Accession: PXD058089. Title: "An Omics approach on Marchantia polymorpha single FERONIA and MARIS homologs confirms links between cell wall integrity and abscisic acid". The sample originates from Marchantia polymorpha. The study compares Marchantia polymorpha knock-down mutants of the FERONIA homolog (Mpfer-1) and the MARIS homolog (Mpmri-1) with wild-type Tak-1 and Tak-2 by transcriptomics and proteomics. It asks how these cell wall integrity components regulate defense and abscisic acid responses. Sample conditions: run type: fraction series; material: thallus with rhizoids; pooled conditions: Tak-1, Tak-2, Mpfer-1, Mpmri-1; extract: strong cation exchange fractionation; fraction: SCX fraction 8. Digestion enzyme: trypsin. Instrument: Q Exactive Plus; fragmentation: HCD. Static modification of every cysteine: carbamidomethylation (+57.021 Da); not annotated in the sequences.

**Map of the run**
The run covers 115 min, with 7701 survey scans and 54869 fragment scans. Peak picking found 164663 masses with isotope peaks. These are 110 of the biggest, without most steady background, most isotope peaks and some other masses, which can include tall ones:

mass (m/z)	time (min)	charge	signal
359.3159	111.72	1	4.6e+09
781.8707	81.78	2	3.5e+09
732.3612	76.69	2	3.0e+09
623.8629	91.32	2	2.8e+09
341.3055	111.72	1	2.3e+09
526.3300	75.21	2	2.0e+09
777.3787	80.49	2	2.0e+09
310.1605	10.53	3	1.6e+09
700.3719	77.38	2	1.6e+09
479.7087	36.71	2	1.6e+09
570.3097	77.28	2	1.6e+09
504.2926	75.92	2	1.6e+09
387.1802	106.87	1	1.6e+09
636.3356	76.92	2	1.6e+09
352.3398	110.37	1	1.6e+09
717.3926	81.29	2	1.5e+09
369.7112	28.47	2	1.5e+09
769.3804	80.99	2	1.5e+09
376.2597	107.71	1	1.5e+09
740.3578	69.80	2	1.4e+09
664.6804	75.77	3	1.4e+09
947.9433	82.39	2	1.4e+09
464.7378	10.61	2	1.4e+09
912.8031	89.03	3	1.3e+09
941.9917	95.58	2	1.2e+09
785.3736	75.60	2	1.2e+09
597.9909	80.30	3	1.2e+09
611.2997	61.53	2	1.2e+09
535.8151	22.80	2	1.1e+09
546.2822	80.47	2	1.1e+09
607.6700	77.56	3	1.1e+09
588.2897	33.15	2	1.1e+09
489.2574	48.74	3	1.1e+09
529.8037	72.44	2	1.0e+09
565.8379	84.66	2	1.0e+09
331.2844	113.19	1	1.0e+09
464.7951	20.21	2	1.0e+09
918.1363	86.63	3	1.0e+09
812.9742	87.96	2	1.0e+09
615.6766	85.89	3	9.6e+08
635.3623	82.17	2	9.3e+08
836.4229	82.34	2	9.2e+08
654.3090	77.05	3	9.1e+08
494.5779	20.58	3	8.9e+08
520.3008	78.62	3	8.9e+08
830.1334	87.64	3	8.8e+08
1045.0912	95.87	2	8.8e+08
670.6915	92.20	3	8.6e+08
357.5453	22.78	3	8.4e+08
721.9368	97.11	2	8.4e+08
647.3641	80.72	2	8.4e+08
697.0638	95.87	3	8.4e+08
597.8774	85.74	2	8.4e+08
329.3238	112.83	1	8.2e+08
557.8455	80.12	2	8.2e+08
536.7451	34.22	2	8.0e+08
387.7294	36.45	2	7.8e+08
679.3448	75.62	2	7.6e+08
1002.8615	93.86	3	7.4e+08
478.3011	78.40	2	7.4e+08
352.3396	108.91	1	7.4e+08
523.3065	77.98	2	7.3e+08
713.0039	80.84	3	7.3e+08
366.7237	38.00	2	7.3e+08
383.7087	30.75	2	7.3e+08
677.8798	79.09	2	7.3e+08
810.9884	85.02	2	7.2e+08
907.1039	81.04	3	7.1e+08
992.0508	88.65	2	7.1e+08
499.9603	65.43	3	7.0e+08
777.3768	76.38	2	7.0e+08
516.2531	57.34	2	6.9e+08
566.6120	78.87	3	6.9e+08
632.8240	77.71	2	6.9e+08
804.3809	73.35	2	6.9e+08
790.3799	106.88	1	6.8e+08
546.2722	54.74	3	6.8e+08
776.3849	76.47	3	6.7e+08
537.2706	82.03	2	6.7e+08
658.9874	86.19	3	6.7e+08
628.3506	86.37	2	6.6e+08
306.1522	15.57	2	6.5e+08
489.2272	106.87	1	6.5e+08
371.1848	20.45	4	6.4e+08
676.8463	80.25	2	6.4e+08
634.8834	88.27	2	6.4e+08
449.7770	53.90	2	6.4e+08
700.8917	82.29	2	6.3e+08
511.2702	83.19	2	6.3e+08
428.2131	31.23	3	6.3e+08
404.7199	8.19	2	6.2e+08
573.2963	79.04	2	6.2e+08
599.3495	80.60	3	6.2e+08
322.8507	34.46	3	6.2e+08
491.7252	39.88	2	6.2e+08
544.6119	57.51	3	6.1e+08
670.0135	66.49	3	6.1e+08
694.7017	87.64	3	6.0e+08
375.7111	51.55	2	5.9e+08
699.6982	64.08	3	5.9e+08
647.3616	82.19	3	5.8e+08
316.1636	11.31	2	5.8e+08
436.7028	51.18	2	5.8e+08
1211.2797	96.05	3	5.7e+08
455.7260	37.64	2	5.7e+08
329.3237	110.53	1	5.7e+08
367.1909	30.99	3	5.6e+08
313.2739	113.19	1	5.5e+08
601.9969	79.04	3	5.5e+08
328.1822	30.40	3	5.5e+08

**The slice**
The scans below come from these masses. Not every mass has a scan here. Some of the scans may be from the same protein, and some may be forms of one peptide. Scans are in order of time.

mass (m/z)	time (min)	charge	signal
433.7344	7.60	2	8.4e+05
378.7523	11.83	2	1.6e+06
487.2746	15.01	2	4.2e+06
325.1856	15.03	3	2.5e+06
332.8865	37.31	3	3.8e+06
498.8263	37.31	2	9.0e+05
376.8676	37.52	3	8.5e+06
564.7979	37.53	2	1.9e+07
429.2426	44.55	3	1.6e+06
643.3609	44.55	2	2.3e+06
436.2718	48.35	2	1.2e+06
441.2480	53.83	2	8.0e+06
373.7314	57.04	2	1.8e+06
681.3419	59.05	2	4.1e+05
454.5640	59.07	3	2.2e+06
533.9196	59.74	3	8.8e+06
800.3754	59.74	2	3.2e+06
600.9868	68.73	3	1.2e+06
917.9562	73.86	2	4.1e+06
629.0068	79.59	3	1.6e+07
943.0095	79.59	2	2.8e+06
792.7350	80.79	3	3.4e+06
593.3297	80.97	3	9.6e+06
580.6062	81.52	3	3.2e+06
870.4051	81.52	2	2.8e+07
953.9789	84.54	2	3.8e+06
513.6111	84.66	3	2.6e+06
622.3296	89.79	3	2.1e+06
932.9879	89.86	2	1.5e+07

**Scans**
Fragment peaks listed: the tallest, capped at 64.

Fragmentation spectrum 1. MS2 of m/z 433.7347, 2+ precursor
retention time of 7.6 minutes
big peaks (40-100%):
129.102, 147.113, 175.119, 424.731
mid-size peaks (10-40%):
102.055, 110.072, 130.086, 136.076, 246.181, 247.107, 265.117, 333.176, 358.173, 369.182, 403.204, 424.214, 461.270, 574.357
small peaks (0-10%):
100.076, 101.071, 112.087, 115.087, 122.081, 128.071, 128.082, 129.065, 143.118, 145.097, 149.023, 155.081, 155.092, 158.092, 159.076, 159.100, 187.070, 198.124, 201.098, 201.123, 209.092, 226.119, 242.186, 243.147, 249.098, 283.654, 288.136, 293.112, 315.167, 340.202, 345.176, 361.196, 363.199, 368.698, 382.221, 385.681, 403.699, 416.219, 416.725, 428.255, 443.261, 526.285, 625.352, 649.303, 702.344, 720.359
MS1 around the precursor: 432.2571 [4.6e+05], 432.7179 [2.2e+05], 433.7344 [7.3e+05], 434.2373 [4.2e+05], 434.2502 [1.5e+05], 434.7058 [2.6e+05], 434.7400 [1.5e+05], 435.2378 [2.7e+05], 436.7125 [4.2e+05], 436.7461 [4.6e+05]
Marked peaks:
147.113	y1
333.176	y3
461.270	y4
574.357	y5
293.112	b2
720.359	b6
129.102	y1-H2O
130.086	y1-NH3
315.167	y3-H2O
443.261	y4-H2O
702.344	b6-H2O
102.055	a1
265.117	a2
424.731	prec-H2O++
159.076	int GE-CO
187.070	int GE
242.186	int IK
136.076	imm. Y
Likeliest peptide: EYIKGEK (prob. 50%)
Protein: Phosphoinositide phospholipase C (AXG93_1293s1010, A0A176WG03), if the peptide is right

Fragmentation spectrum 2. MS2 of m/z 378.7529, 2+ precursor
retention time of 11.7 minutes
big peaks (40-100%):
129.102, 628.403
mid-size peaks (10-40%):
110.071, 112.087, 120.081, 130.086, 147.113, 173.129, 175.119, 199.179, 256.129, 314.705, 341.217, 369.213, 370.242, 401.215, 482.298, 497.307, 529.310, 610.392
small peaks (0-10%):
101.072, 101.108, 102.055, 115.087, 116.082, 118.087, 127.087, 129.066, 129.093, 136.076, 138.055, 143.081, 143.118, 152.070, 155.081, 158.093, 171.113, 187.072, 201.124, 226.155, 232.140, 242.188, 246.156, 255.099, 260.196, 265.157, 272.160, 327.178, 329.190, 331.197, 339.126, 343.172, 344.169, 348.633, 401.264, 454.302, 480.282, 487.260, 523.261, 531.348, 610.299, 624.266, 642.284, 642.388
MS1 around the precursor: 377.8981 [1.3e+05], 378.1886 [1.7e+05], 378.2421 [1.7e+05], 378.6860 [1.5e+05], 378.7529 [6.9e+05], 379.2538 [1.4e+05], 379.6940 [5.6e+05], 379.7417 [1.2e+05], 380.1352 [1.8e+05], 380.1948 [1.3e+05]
Marked peaks:
147.113	y1
260.196	y2
531.348	y5
628.403	y6
314.705	y6++
226.155	b2
497.307	b5
610.392	b6
129.102	y1-H2O
130.086	y1-NH3
242.188	y2-H2O
480.282	b5-NH3
101.108	a1
370.242	prec-NH3++
256.129	int PSA
272.160	int SAL
369.213	int PSAL
482.298	int PSALI
Likeliest peptide: KPSALIK (prob. 75%)
Protein: Phosphoinositide phospholipase C (AXG93_1293s1010, A0A176WG03), if the peptide is right

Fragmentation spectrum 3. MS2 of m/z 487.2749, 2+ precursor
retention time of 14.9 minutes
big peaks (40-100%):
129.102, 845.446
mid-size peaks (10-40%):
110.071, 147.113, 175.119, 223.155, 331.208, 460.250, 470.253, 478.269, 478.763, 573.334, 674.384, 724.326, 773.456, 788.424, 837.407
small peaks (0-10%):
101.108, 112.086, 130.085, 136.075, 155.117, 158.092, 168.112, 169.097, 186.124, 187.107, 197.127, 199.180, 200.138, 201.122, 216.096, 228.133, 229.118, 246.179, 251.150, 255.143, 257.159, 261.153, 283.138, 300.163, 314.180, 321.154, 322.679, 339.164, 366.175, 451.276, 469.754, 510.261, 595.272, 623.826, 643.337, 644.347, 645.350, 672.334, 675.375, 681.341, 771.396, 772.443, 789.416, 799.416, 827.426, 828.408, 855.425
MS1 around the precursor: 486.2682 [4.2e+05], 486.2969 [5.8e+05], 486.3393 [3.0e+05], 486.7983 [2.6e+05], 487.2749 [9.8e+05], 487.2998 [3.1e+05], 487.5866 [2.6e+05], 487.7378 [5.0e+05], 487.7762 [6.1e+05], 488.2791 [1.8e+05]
Marked peaks:
175.119	y1
331.208	y3
460.250	y4
573.334	y5
674.384	y6
788.424	y7
845.446	y8
186.124	b2
300.163	b3
643.337	b6
158.092	y1-NH3
257.159	y2-NH3
314.180	y3-NH3
771.396	y7-NH3
168.112	b2-H2O
169.097	b2-NH3
283.138	b3-NH3
101.108	a1
478.269	prec-H2O++
478.763	prec-NH3++
216.096	int NT
112.086	imm. R-NH3
Likeliest peptide: KGNTLEGVR (prob. 99%)
Protein: Phosphoinositide phospholipase C (AXG93_1293s1010, A0A176WG03)

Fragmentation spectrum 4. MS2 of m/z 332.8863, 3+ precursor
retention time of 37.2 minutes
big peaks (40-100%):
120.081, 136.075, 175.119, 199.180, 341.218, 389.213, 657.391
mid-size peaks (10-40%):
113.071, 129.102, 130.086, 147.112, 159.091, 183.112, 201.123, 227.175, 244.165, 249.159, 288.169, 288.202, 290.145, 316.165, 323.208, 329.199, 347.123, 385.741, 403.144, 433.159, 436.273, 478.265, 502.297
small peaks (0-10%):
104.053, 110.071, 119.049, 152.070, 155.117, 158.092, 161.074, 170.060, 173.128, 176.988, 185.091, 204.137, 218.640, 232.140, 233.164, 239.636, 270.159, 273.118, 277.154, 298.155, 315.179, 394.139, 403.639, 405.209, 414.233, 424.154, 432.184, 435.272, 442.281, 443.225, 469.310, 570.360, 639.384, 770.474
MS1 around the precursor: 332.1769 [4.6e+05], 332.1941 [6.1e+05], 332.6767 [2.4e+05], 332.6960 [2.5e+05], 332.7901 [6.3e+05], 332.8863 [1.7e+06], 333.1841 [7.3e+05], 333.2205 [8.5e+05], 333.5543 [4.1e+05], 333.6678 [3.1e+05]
Marked peaks:
147.112	y1
244.165	y2
341.218	y3
469.310	y4
570.360	y5
657.391	y6
329.199	y6++
770.474	y7
385.741	y7++
442.281	y8++
227.175	b2
129.102	y1-H2O
130.086	y1-NH3
323.208	y3-H2O
639.384	y6-H2O
199.180	a2
414.233	int STKP
Likeliest peptide: ILISTKPPK (prob. 99%)
Protein: Phosphoinositide phospholipase C (AXG93_1293s1010, A0A176WG03)

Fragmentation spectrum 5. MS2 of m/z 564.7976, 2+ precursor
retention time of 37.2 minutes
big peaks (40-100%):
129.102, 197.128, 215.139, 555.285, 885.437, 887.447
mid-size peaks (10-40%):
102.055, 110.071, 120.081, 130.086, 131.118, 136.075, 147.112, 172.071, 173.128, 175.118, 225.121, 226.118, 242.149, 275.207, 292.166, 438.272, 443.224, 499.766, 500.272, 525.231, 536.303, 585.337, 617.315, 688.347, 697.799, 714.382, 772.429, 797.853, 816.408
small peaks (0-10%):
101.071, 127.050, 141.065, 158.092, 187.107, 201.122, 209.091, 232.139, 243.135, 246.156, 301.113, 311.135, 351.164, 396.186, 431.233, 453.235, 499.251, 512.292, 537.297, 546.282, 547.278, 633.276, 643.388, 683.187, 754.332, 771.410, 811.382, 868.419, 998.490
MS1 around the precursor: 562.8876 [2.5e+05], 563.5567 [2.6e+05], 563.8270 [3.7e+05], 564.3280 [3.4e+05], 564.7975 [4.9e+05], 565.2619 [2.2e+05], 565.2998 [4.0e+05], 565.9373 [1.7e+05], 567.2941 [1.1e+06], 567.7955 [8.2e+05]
Marked peaks:
175.118	y1
431.233	y3
617.315	y4
688.347	y5
816.408	y6
887.447	y7
242.149	b2
158.092	y1-NH3
998.490	y8-NH3
225.121	b2-NH3
101.071	imm. Q
Likeliest peptide: LQAQAWQQR (prob. 98%)
Protein: BEACH domain-containing protein (AXG93_1976s1430, A0A176VGM4)

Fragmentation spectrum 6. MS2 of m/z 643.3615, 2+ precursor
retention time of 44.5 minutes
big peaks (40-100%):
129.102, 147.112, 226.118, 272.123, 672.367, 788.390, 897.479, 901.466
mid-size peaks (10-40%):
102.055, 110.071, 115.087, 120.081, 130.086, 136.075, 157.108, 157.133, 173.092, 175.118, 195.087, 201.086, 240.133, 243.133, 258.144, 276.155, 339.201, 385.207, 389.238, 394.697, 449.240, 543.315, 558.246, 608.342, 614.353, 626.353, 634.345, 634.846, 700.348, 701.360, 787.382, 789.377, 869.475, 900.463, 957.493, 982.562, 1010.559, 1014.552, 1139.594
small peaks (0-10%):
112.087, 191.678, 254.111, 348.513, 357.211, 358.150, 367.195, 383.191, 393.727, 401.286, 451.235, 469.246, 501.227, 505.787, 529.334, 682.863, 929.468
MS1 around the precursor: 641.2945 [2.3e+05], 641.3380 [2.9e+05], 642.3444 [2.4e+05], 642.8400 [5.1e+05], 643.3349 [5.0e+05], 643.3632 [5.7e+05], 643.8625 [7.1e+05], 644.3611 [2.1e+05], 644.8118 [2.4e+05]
Marked peaks:
147.112	y1
276.155	y2
389.238	y3
614.353	y5
543.315	b5
672.367	b6
385.207	b7++
897.479	b8
449.240	b8++
1010.559	b9
505.787	b9++
1139.594	b10
129.102	y1-H2O
130.086	y1-NH3
258.144	y2-H2O
869.475	a8
982.562	a9
634.345	prec-H2O++
634.846	prec-NH3++
339.201	int PQL
102.055	imm. E
112.087	imm. R-NH3
Likeliest peptide: RVSLSEPQLEK (prob. 99%)
Protein: Phosphoinositide phospholipase C (AXG93_1293s1010, A0A176WG03)

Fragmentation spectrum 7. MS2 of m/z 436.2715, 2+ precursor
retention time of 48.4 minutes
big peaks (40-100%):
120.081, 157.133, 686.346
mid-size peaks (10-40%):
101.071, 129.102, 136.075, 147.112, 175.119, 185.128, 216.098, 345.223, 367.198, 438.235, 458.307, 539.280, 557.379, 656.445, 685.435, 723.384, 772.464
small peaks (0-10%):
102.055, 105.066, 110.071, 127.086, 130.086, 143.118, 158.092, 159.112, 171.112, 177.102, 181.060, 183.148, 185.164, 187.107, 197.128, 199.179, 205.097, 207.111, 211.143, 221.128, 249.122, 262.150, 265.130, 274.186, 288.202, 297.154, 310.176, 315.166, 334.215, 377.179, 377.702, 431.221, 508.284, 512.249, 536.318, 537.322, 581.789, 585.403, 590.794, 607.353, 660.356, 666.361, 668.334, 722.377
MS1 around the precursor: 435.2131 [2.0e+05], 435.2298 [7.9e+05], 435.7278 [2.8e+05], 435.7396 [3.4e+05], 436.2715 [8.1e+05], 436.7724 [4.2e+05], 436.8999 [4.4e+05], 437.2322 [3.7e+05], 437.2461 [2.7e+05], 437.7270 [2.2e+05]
Marked peaks:
175.119	y1
288.202	y2
345.223	y3
458.307	y4
557.379	y5
685.435	y6
772.464	y7
187.107	b2
315.166	b3
158.092	y1-NH3
297.154	b3-H2O
159.112	a2
101.071	imm. Q
Likeliest peptide: VSQVLGLR (prob. 99%)
Protein: DDHD domain-containing protein (AXG93_1774s1390, A0A176W1X4)

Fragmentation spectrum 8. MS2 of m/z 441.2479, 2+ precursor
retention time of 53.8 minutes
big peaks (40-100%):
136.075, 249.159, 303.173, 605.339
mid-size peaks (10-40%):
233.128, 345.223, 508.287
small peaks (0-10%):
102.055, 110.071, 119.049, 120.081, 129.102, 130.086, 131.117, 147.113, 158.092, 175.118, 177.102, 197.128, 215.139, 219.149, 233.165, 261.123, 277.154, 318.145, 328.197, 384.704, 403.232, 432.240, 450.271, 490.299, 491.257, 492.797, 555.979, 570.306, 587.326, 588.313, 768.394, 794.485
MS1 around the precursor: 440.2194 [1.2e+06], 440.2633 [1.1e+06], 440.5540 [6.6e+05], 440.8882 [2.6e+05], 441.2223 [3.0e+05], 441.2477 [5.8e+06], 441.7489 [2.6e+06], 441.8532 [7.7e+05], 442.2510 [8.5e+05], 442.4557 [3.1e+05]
Marked peaks:
175.118	y1
345.223	y3
508.287	y4
605.339	y5
303.173	y5++
768.394	y6
384.704	y6++
277.154	b2
158.092	y1-NH3
328.197	y3-NH3
491.257	y4-NH3
588.313	y5-NH3
249.159	a2
432.240	prec-H2O++
233.128	int YP-CO
261.123	int YP
318.145	int PYG
136.075	imm. Y
Likeliest peptide: IYPYGLR (prob. 99%)
Protein: Phosphoinositide phospholipase C (AXG93_1293s1010, A0A176WG03)

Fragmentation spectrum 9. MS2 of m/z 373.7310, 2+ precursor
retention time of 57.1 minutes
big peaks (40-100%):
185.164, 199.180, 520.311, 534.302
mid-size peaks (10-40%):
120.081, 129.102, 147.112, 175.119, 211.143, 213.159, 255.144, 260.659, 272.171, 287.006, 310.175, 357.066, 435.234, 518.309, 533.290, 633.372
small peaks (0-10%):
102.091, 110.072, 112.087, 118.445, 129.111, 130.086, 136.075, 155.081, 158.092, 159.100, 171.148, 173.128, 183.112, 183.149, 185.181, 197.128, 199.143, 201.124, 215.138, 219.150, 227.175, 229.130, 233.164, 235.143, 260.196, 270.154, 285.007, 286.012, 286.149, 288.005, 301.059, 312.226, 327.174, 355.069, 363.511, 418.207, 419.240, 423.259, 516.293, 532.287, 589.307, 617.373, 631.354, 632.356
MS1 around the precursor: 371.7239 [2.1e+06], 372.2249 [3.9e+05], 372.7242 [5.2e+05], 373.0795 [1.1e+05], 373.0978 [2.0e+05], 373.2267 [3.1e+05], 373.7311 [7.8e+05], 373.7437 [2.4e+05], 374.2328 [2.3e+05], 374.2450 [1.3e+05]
Marked peaks: nothing assigned
Likeliest peptide: unknown

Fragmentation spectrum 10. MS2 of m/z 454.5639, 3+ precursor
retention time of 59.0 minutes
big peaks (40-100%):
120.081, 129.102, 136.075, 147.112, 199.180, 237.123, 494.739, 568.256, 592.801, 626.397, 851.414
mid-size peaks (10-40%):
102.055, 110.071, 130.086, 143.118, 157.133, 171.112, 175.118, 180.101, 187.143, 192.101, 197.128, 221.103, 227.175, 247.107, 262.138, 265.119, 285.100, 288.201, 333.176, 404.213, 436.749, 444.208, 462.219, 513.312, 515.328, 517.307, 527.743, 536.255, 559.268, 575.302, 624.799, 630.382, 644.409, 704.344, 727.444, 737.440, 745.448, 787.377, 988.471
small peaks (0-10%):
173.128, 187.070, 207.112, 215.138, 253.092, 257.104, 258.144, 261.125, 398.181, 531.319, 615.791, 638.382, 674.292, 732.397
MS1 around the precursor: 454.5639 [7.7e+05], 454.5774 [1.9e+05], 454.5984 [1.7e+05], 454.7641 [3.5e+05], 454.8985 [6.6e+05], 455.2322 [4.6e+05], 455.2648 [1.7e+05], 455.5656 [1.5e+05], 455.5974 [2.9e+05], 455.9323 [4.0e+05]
Marked peaks:
147.112	y1
333.176	y3
462.219	y4
575.302	y5
704.344	y6
851.414	y7
988.471	y8
494.739	y8++
568.256	y9++
624.799	y10++
227.175	b2
787.377	b6
129.102	y1-H2O
130.086	y1-NH3
258.144	y2-H2O
444.208	y4-H2O
536.255	y9-CH4SO++
592.801	y10-CH4SO++
615.791	y10-H2O++
199.180	a2
187.070	int EG
257.104	int M(+15.99)H-CO
261.125	int LM(+15.99)
285.100	int M(+15.99)H
398.181	int LM(+15.99)H
102.055	imm. E
110.071	imm. H
120.081	imm. F
Likeliest peptide: LLM(+15.99)HFELEGEK (prob. 99%)
Protein: Phosphoinositide phospholipase C (AXG93_1293s1010, A0A176WG03)

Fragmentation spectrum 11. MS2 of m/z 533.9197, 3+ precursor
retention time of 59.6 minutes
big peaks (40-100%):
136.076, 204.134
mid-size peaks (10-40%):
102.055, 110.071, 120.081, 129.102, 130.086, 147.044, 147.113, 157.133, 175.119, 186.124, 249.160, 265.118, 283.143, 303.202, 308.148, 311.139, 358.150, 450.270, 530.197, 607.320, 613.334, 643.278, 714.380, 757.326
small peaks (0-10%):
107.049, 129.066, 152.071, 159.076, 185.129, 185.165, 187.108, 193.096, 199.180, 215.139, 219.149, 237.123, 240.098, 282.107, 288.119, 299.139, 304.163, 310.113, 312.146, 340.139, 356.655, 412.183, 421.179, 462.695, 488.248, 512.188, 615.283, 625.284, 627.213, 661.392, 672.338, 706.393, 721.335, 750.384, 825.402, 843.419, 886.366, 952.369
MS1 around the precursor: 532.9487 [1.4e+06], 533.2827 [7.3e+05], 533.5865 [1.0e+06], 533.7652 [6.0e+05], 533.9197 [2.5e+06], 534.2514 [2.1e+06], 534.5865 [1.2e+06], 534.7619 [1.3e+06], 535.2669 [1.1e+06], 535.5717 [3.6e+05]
Marked peaks:
147.113	y1
204.134	y2
303.202	y3
450.270	y4
613.334	y5
714.380	y6
843.419	y7
358.150	b3
530.197	b5
643.278	b6
757.326	b7
886.366	b8
129.102	y1-H2O
130.086	y1-NH3
186.124	y2-H2O
187.108	y2-NH3
340.139	b3-H2O
512.188	b5-H2O
193.096	a2
615.283	a6
237.123	int TY-CO
265.118	int TY
283.143	int YF-CO
304.163	int FVG
310.113	int HGD
311.139	int YF
412.183	int TYF
102.055	imm. E
110.071	imm. H
120.081	imm. F
136.076	imm. Y
Likeliest peptide: GYHGDLNETYFVGK (prob. 99%)
Protein: C6H2-type domain-containing protein (AXG93_3017s1160, A0A176WJI3)

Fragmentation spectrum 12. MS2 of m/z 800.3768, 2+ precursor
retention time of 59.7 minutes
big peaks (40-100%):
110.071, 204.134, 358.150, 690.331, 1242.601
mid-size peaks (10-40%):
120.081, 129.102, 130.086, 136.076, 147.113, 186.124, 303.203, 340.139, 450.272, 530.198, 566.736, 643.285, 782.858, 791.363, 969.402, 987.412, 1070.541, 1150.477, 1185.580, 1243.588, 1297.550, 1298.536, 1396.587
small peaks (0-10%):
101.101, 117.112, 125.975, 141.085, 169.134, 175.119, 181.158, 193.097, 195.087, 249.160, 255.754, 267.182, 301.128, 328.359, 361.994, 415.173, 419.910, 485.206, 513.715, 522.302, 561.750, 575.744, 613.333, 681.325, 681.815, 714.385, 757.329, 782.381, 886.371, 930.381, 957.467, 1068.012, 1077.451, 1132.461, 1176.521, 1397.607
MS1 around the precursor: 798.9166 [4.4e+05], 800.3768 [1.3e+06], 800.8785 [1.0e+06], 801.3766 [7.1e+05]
Same neutral mass as scan 11, in a different charge state and at about the same time. Recurring here: that scan's b7, b8, y1, y2, y3, y4, y5 and y6.
Marked peaks:
147.113	y1
204.134	y2
303.203	y3
450.272	y4
613.333	y5
714.385	y6
957.467	y8
1185.580	y10
1242.601	y11
690.331	y12++
358.150	b3
415.173	b4
530.198	b5
643.285	b6
757.329	b7
886.371	b8
987.412	b9
1150.477	b10
575.744	b10++
1297.550	b11
129.102	y1-H2O
130.086	y1-NH3
186.124	y2-H2O
681.325	y12-H2O++
681.815	y12-NH3++
340.139	b3-H2O
969.402	b9-H2O
485.206	b9-H2O++
1132.461	b10-H2O
566.736	b10-H2O++
193.097	a2
791.363	prec-H2O++
195.087	int HG
301.128	int YH
110.071	imm. H
120.081	imm. F
136.076	imm. Y
Likeliest peptide: GYHGDLNETYFVGK (prob. 99%)
Protein: C6H2-type domain-containing protein (AXG93_3017s1160, A0A176WJI3)

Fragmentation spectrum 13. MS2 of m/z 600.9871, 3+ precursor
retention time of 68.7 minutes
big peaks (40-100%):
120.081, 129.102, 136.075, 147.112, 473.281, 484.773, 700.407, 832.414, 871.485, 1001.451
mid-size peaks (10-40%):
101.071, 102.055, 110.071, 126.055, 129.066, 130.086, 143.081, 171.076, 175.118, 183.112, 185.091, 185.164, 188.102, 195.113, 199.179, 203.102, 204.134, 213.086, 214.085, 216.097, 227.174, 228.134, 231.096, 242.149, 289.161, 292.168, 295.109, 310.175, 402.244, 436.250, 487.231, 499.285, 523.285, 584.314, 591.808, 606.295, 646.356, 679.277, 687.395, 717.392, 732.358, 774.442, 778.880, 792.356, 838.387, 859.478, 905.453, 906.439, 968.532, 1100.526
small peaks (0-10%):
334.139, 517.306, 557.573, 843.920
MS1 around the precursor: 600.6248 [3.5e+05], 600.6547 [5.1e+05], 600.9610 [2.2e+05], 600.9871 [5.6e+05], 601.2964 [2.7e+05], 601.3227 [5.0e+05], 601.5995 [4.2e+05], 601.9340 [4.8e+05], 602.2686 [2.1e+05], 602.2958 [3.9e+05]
Marked peaks:
147.112	y1
204.134	y2
687.395	y7
774.442	y8
871.485	y9
436.250	y9++
968.532	y10
484.773	y10++
499.285	b4
646.356	b5
717.392	b6
832.414	b7
129.102	y1-H2O
130.086	y1-NH3
334.139	int FAD
101.071	imm. Q
102.055	imm. E
120.081	imm. F
Likeliest peptide: KIEQFADPPSSPLSVGK at M+1 (prob. 90%)
Protein: BEACH domain-containing protein (AXG93_1976s1430, A0A176VGM4)

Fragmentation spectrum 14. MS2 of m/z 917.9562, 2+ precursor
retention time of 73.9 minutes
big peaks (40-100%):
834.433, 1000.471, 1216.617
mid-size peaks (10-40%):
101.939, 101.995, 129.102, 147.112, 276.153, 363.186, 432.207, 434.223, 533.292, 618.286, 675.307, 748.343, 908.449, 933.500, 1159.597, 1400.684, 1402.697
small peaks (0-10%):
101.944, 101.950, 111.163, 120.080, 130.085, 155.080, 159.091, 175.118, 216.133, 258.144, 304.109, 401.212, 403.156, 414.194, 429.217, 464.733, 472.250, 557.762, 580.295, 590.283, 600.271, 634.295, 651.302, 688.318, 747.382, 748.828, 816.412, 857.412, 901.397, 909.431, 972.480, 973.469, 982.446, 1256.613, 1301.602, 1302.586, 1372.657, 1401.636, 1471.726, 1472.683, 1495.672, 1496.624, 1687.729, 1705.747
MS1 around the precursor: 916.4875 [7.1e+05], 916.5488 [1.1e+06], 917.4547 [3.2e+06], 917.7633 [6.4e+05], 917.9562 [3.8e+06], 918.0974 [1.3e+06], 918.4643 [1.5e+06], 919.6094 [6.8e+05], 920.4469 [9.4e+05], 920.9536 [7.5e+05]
Marked peaks:
147.112	y1
276.153	y2
363.186	y3
434.223	y4
533.292	y5
834.433	y8
933.500	y9
1159.597	y11
1216.617	y12
1402.697	y13
216.133	b2
432.207	b4
618.286	b5
675.307	b6
901.397	b8
1000.471	b9
1301.602	b12
1400.684	b13
1471.726	b14
129.102	y1-H2O
130.085	y1-NH3
258.144	y2-H2O
414.194	b4-H2O
600.271	b5-H2O
972.480	a9
908.449	prec-H2O++
155.080	int GP
472.250	int PGFVA
120.080	imm. F
159.091	imm. W
Likeliest peptide: KSSEWGPEVPGFVASEK at M+1 (prob. 99%)
Protein: Phosphoinositide phospholipase C (AXG93_1293s1010, A0A176WG03)

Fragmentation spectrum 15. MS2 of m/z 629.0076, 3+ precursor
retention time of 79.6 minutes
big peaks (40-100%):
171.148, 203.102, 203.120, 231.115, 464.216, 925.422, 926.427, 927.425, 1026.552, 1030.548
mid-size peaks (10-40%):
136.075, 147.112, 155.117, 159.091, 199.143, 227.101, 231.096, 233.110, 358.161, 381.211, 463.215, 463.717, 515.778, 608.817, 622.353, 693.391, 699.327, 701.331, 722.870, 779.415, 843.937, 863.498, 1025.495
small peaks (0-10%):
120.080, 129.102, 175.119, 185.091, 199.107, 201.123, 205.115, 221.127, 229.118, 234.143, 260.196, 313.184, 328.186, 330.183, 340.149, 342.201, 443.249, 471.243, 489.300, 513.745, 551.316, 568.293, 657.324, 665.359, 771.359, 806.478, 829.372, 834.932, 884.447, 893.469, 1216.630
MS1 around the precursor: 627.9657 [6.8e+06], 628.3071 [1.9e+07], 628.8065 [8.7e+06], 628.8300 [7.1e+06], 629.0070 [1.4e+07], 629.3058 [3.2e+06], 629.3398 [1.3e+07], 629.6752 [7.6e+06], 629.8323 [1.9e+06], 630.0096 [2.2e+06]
Marked peaks:
147.112	y1
260.196	y2
489.300	y4
1030.548	y9
515.778	y9++
1216.630	y10
608.817	y10++
665.359	y11++
722.870	y12++
779.415	y13++
843.937	y14++
893.469	y15++
199.143	b2
328.186	b3
129.102	y1-H2O
834.932	y14-H2O++
171.148	a2
313.184	int PSK
340.149	int ELD-H2O
342.201	int VEL
358.161	int ELD
471.243	int ELDL
159.091	imm. W
Likeliest peptide: VVELDLWPSKNDTQIK (prob. 99%)
Protein: Phosphoinositide phospholipase C (AXG93_1293s1010, A0A176WG03)
Likely co-fragmented peptide: TEYGLAAGIFSK, charge 2, m/z 628.83; its peaks: b2 231.096, y2 234.143, y3 381.211, y5 551.316, y6 622.353, y7 693.391, y8 806.478, y9 863.498, y10 1026.552

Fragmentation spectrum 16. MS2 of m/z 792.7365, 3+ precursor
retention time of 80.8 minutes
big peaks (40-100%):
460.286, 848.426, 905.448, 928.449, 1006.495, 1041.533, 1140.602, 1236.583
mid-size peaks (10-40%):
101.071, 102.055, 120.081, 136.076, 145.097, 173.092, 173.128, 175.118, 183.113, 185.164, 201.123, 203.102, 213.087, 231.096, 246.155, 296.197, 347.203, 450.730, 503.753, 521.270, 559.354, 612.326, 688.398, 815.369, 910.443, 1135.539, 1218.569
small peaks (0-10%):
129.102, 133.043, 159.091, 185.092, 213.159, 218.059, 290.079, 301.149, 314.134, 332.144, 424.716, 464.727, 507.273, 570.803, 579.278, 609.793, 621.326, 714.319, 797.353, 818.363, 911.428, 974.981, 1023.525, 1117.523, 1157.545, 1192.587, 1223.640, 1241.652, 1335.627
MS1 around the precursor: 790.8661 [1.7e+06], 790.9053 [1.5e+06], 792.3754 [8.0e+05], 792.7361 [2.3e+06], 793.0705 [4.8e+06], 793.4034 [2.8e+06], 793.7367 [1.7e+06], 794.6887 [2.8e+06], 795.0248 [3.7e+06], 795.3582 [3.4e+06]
Marked peaks:
175.118	y1
246.155	y2
347.203	y3
460.286	y4
559.354	y5
688.398	y6
848.426	y7
424.716	y7++
905.448	y8
1006.495	y9
503.753	y9++
1135.539	y10
1236.583	y11
173.092	b2
301.149	b3
714.319	b6
815.369	b7
928.449	b8
464.727	b8++
1041.533	b9
521.270	b9++
1140.602	b10
570.803	b10++
1241.652	b11
621.326	b11++
1117.523	y10-H2O
1218.569	y11-H2O
609.793	y11-H2O++
797.353	b7-H2O
910.443	b8-H2O
911.428	b8-NH3
1023.525	b9-H2O
1223.640	b11-H2O
612.326	b11-H2O++
145.097	a2
173.128	int VT-CO
183.113	int VT-H2O
185.164	int LV-CO
201.123	int VT
203.102	int TE-CO
213.087	int TE-H2O
213.159	int LV
218.059	int GC
231.096	int TE
290.079	int CE
314.134	int TET-H2O
332.144	int TET
101.071	imm. Q
102.055	imm. E
120.081	imm. F
133.043	imm. C(cam)
Likeliest peptide: TAQFEHTLLVTETGCEVLTAR (prob. 99%)
Protein: C6H2-type domain-containing protein (AXG93_3017s1160, A0A176WJI3)

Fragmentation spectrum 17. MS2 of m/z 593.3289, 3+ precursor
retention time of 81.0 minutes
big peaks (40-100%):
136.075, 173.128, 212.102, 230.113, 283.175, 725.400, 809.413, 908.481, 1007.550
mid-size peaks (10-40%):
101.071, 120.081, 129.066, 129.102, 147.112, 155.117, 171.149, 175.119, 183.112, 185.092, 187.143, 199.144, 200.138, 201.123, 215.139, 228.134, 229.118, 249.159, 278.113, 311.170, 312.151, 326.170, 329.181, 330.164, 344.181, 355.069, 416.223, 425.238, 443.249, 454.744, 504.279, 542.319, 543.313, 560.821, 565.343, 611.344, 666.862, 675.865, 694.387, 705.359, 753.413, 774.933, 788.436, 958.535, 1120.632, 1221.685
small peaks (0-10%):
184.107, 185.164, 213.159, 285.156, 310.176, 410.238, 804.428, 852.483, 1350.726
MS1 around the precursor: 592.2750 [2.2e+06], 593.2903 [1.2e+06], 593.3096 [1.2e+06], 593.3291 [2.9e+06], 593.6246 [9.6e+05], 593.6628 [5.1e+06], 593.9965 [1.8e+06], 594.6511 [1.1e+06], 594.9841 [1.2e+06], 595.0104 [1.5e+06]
Marked peaks:
175.119	y1
565.343	y4
283.175	y4++
694.387	y5
809.413	y6
908.481	y7
454.744	y7++
1007.550	y8
504.279	y8++
1120.632	y9
560.821	y9++
1221.685	y10
611.344	y10++
1350.726	y11
675.865	y11++
725.400	y12++
774.933	y13++
129.066	b2
230.113	b3
329.181	b4
666.862	y11-H2O++
212.102	b3-H2O
311.170	b4-H2O
410.238	b5-H2O
753.413	b8-H2O
852.483	b9-H2O
101.071	a2
171.149	int VV-CO
173.128	int TV-CO
183.112	int TV-H2O
185.164	int LV-CO
187.143	int TL-CO
199.144	int VV
201.123	int TV
213.159	int LV
215.139	int TL
229.118	int VE
326.170	int ETL-H2O
330.164	int VET
344.181	int ETL
443.249	int VETL
136.075	imm. Y
Likeliest peptide: GATVVETLVVDEYVKR (prob. 99%)
Protein: Phosphoinositide phospholipase C (AXG93_1293s1010, A0A176WG03)

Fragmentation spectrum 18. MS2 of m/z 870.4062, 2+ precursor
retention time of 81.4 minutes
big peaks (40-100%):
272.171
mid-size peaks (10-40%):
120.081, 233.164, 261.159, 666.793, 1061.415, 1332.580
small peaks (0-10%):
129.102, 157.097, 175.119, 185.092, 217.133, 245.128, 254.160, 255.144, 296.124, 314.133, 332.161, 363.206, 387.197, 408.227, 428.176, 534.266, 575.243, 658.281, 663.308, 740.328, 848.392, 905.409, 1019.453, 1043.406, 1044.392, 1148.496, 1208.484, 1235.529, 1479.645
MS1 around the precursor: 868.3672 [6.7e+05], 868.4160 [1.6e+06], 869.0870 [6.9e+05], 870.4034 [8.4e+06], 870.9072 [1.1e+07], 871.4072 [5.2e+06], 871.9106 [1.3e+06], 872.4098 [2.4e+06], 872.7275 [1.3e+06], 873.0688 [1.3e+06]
Marked peaks:
175.119	y1
272.171	y2
387.197	y3
534.266	y4
663.308	y5
848.392	y7
905.409	y8
1019.453	y9
1148.496	y10
1235.529	y11
1332.580	y12
666.793	y12++
1479.645	y13
740.328	y13++
261.159	b2
408.227	b3
254.160	y2-H2O
255.144	y2-NH3
658.281	y12-NH3++
233.164	a2
157.097	int PS-CO
185.092	int PS
217.133	int FP-CO
245.128	int FP
296.124	int PSE-H2O
314.133	int PSE
332.161	int FPS
428.176	int PSEN
120.081	imm. F
Likeliest peptide: FLFPSENGGQEFDPR (prob. 99%)
Protein: Phosphoinositide phospholipase C (AXG93_1293s1010, A0A176WG03)

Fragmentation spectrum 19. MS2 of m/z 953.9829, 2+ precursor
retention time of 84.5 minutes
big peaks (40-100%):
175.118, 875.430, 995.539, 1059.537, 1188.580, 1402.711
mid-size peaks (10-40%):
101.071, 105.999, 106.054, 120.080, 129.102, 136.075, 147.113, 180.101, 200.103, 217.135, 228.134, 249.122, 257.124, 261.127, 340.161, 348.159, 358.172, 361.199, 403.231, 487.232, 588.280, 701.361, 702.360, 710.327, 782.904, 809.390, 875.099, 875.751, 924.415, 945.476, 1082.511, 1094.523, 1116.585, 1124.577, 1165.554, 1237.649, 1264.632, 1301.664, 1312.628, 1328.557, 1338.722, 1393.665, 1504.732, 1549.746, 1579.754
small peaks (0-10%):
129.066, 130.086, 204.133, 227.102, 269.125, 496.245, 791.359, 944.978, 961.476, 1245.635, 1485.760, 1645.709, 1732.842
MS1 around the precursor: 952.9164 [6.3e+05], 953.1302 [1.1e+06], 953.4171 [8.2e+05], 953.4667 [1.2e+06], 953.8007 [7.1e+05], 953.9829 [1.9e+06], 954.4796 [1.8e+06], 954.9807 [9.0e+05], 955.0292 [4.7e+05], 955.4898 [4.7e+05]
Marked peaks:
175.118	y1
361.199	y2
702.360	y6
1059.537	y9
1188.580	y10
1301.664	y11
1402.711	y12
129.066	b2
257.124	b3
358.172	b4
1732.842	b16
995.539	y9-CH4SO
1124.577	y10-CH4SO
1338.722	y12-CH4SO
340.161	b4-H2O
487.232	b5-H2O
588.280	b6-H2O
701.361	b7-H2O
101.071	a2
944.978	prec-H2O++
228.134	int AGV
120.080	imm. F
945.476	prec-H2O++ 13C
Likeliest peptide: AGQTFTIEPM(+15.99)INAGVWR (prob. 90%)
Protein: C6H2-type domain-containing protein (AXG93_3017s1160, A0A176WJI3)

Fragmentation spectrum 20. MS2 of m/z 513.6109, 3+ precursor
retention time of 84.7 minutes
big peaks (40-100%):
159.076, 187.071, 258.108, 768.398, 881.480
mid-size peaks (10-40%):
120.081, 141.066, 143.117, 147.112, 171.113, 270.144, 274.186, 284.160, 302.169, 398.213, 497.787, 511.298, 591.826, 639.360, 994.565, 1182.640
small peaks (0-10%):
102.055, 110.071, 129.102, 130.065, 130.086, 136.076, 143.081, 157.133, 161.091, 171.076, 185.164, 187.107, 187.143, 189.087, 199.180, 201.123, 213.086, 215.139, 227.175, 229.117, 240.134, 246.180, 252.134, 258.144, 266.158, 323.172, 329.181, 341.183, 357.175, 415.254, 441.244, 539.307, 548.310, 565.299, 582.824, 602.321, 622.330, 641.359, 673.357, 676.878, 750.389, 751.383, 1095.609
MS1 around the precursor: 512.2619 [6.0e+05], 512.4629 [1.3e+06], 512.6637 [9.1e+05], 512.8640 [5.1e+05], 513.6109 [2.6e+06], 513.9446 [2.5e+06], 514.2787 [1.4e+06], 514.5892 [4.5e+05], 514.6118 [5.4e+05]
Marked peaks:
147.112	y1
398.213	y4
511.298	y5
639.360	y6
768.398	y7
881.480	y8
441.244	y8++
994.565	y9
497.787	y9++
1095.609	y10
548.310	y10++
1182.640	y11
591.826	y11++
641.359	y12++
676.878	y13++
187.071	b2
258.108	b3
357.175	b4
129.102	y1-H2O
130.086	y1-NH3
266.158	y2-H2O
622.330	y6-NH3
750.389	y7-H2O
539.307	y10-H2O++
582.824	y11-H2O++
159.076	a2
329.181	a4
143.081	int AA
143.117	int AV-CO
161.091	int ST-CO
171.076	int ST-H2O
171.113	int AV
187.107	int VS
187.143	int TL-CO
189.087	int ST
199.180	int LL-CO
215.139	int TL
227.175	int LL
240.134	int AVS-H2O
258.144	int AVS
284.160	int STL-H2O
302.169	int STL
415.254	int STLL
102.055	imm. E
110.071	imm. H
Likeliest peptide: DAAVSTLLEQLGGHK (prob. 99%)
Protein: BEACH domain-containing protein (AXG93_1976s1430, A0A176VGM4)

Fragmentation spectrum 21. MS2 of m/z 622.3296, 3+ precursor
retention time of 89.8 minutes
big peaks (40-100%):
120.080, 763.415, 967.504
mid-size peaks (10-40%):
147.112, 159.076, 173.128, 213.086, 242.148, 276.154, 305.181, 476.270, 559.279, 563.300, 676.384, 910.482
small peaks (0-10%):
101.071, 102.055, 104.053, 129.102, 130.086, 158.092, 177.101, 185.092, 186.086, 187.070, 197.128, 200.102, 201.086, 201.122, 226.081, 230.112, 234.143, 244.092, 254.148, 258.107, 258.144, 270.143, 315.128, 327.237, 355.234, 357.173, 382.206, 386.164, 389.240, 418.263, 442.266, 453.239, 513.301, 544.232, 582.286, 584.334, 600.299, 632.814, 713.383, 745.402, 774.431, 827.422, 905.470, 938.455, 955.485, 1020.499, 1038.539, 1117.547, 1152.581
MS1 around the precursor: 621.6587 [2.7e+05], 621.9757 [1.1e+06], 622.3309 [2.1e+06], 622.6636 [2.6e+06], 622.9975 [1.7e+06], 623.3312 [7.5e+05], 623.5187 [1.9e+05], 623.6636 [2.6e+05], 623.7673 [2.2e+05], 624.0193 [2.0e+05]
Marked peaks:
147.112	y1
276.154	y2
389.240	y3
476.270	y4
563.300	y5
676.384	y6
763.415	y7
910.482	y8
967.504	y9
1038.539	y10
1152.581	y11
242.148	b3
355.234	b4
442.266	b5
513.301	b6
584.334	b7
713.383	b8
827.422	b9
955.485	b11
129.102	y1-H2O
130.086	y1-NH3
258.144	y2-H2O
745.402	y7-H2O
938.455	b11-NH3
101.071	a2
327.237	a4
158.092	int NA-CO
159.076	int SA
173.128	int LS-CO
186.086	int NA
201.086	int AE
201.122	int LS
226.081	int EN-H2O
230.112	int SAA
244.092	int EN
315.128	int AEN
386.164	int AAEN
102.055	imm. E
120.080	imm. F
Likeliest peptide: AGLLSAAENAGFSLSSIEK (prob. 99%)
Protein: Uncharacterized protein (AXG93_4019s1090, A0A176WK63)

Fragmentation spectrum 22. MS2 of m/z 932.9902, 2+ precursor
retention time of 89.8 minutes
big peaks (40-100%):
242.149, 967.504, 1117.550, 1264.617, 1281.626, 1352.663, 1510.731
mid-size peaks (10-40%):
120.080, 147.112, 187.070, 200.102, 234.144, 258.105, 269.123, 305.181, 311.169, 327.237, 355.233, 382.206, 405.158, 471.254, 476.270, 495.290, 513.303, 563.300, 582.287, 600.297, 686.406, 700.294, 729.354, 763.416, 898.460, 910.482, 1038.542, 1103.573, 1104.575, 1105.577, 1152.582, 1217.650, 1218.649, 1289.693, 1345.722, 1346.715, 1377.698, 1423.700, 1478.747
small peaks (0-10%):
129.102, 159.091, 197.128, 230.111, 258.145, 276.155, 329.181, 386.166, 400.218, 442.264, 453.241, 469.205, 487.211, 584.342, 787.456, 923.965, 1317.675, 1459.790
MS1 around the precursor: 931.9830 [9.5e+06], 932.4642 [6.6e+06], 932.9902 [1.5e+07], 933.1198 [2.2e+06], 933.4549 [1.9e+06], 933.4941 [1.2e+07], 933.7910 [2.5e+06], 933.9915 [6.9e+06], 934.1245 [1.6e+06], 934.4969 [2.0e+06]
The same neutral mass as scan 21, in a different charge state and at about the same time. Recurring here: that scan's y2, y4, y5, y7, y8, y9, y10 and y11.
Marked peaks:
147.112	y1
276.155	y2
476.270	y4
563.300	y5
763.416	y7
910.482	y8
967.504	y9
1038.542	y10
1152.582	y11
1281.626	y12
1352.663	y13
1423.700	y14
1510.731	y15
242.149	b3
355.233	b4
442.264	b5
513.303	b6
584.342	b7
898.460	b10
129.102	y1-H2O
258.145	y2-H2O
495.290	b6-H2O
327.237	a4
230.111	int SAA
386.166	int AAEN
120.080	imm. F
Likeliest peptide: AGLLSAAENAGFSLSSIEK (prob. 99%)
Protein: Uncharacterized protein (AXG93_4019s1090, A0A176WK63)

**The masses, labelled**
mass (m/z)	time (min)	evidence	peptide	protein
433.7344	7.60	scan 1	EYIKGEK (only a guess)	Phosphoinositide phospholipase C (A0A176WG03), if the peptide is right
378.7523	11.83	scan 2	KPSALIK (uncertain)	Phosphoinositide phospholipase C (A0A176WG03), if the peptide is right
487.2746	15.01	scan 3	KGNTLEGVR	Phosphoinositide phospholipase C (A0A176WG03)
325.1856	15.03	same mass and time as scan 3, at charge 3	KGNTLEGVR	Phosphoinositide phospholipase C (A0A176WG03)
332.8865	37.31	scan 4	ILISTKPPK	Phosphoinositide phospholipase C (A0A176WG03)
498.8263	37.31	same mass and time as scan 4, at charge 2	ILISTKPPK	Phosphoinositide phospholipase C (A0A176WG03)
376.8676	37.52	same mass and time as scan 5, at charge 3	LQAQAWQQR	BEACH domain-containing protein (A0A176VGM4)
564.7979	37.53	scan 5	LQAQAWQQR	BEACH domain-containing protein (A0A176VGM4)
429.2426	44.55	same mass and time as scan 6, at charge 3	RVSLSEPQLEK	Phosphoinositide phospholipase C (A0A176WG03)
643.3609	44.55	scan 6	RVSLSEPQLEK	Phosphoinositide phospholipase C (A0A176WG03)
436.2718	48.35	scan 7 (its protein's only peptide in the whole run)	VSQVLGLR	DDHD domain-containing protein (A0A176W1X4) (rests on one peptide)
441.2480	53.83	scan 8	IYPYGLR	Phosphoinositide phospholipase C (A0A176WG03)
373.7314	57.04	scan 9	unassigned	-
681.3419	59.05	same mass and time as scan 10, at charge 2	LLM(+15.99)HFELEGEK	Phosphoinositide phospholipase C (A0A176WG03)
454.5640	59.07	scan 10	LLM(+15.99)HFELEGEK	Phosphoinositide phospholipase C (A0A176WG03)
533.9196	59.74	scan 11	GYHGDLNETYFVGK	C6H2-type domain-containing protein (A0A176WJI3)
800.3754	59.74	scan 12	GYHGDLNETYFVGK	C6H2-type domain-containing protein (A0A176WJI3)
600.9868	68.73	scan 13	KIEQFADPPSSPLSVGK at M+1	BEACH domain-containing protein (A0A176VGM4)
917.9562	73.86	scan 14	KSSEWGPEVPGFVASEK at M+1	Phosphoinositide phospholipase C (A0A176WG03)
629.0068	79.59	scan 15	VVELDLWPSKNDTQIK	Phosphoinositide phospholipase C (A0A176WG03)
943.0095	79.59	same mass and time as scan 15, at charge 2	VVELDLWPSKNDTQIK	Phosphoinositide phospholipase C (A0A176WG03)
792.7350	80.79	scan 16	TAQFEHTLLVTETGCEVLTAR	C6H2-type domain-containing protein (A0A176WJI3)
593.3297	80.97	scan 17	GATVVETLVVDEYVKR	Phosphoinositide phospholipase C (A0A176WG03)
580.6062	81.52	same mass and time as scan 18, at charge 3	FLFPSENGGQEFDPR	Phosphoinositide phospholipase C (A0A176WG03)
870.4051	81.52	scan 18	FLFPSENGGQEFDPR	Phosphoinositide phospholipase C (A0A176WG03)
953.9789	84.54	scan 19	AGQTFTIEPM(+15.99)INAGVWR	C6H2-type domain-containing protein (A0A176WJI3)
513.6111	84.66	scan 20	DAAVSTLLEQLGGHK	BEACH domain-containing protein (A0A176VGM4)
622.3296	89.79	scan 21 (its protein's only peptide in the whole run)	AGLLSAAENAGFSLSSIEK	Uncharacterized protein (A0A176WK63) (rests on one peptide)
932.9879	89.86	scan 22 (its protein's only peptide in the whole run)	AGLLSAAENAGFSLSSIEK	Uncharacterized protein (A0A176WK63) (rests on one peptide)

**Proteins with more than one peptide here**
- Scans 3, 4, 6, 8, 10, 14, 15, 17 and 18: 9 peptides of Phosphoinositide phospholipase C (AXG93_1293s1010, A0A176WG03). These scans cover residues 159-174, 259-267, 307-323, 375-400, 420-426, 505-519 and 639-658 of its 661 residues. Scans 1 and 2 may belong here too.
- Scans 5, 13 and 20: 3 peptides of BEACH domain-containing protein (AXG93_1976s1430, A0A176VGM4). These scans cover residues 43-51, 85-101 and 317-331 of its 1203 residues.
- Scans 11, 12, 16 and 19: 3 peptides of C6H2-type domain-containing protein (AXG93_3017s1160, A0A176WJI3). These scans cover residues 261-274, 374-390 and 408-428 of its 440 residues.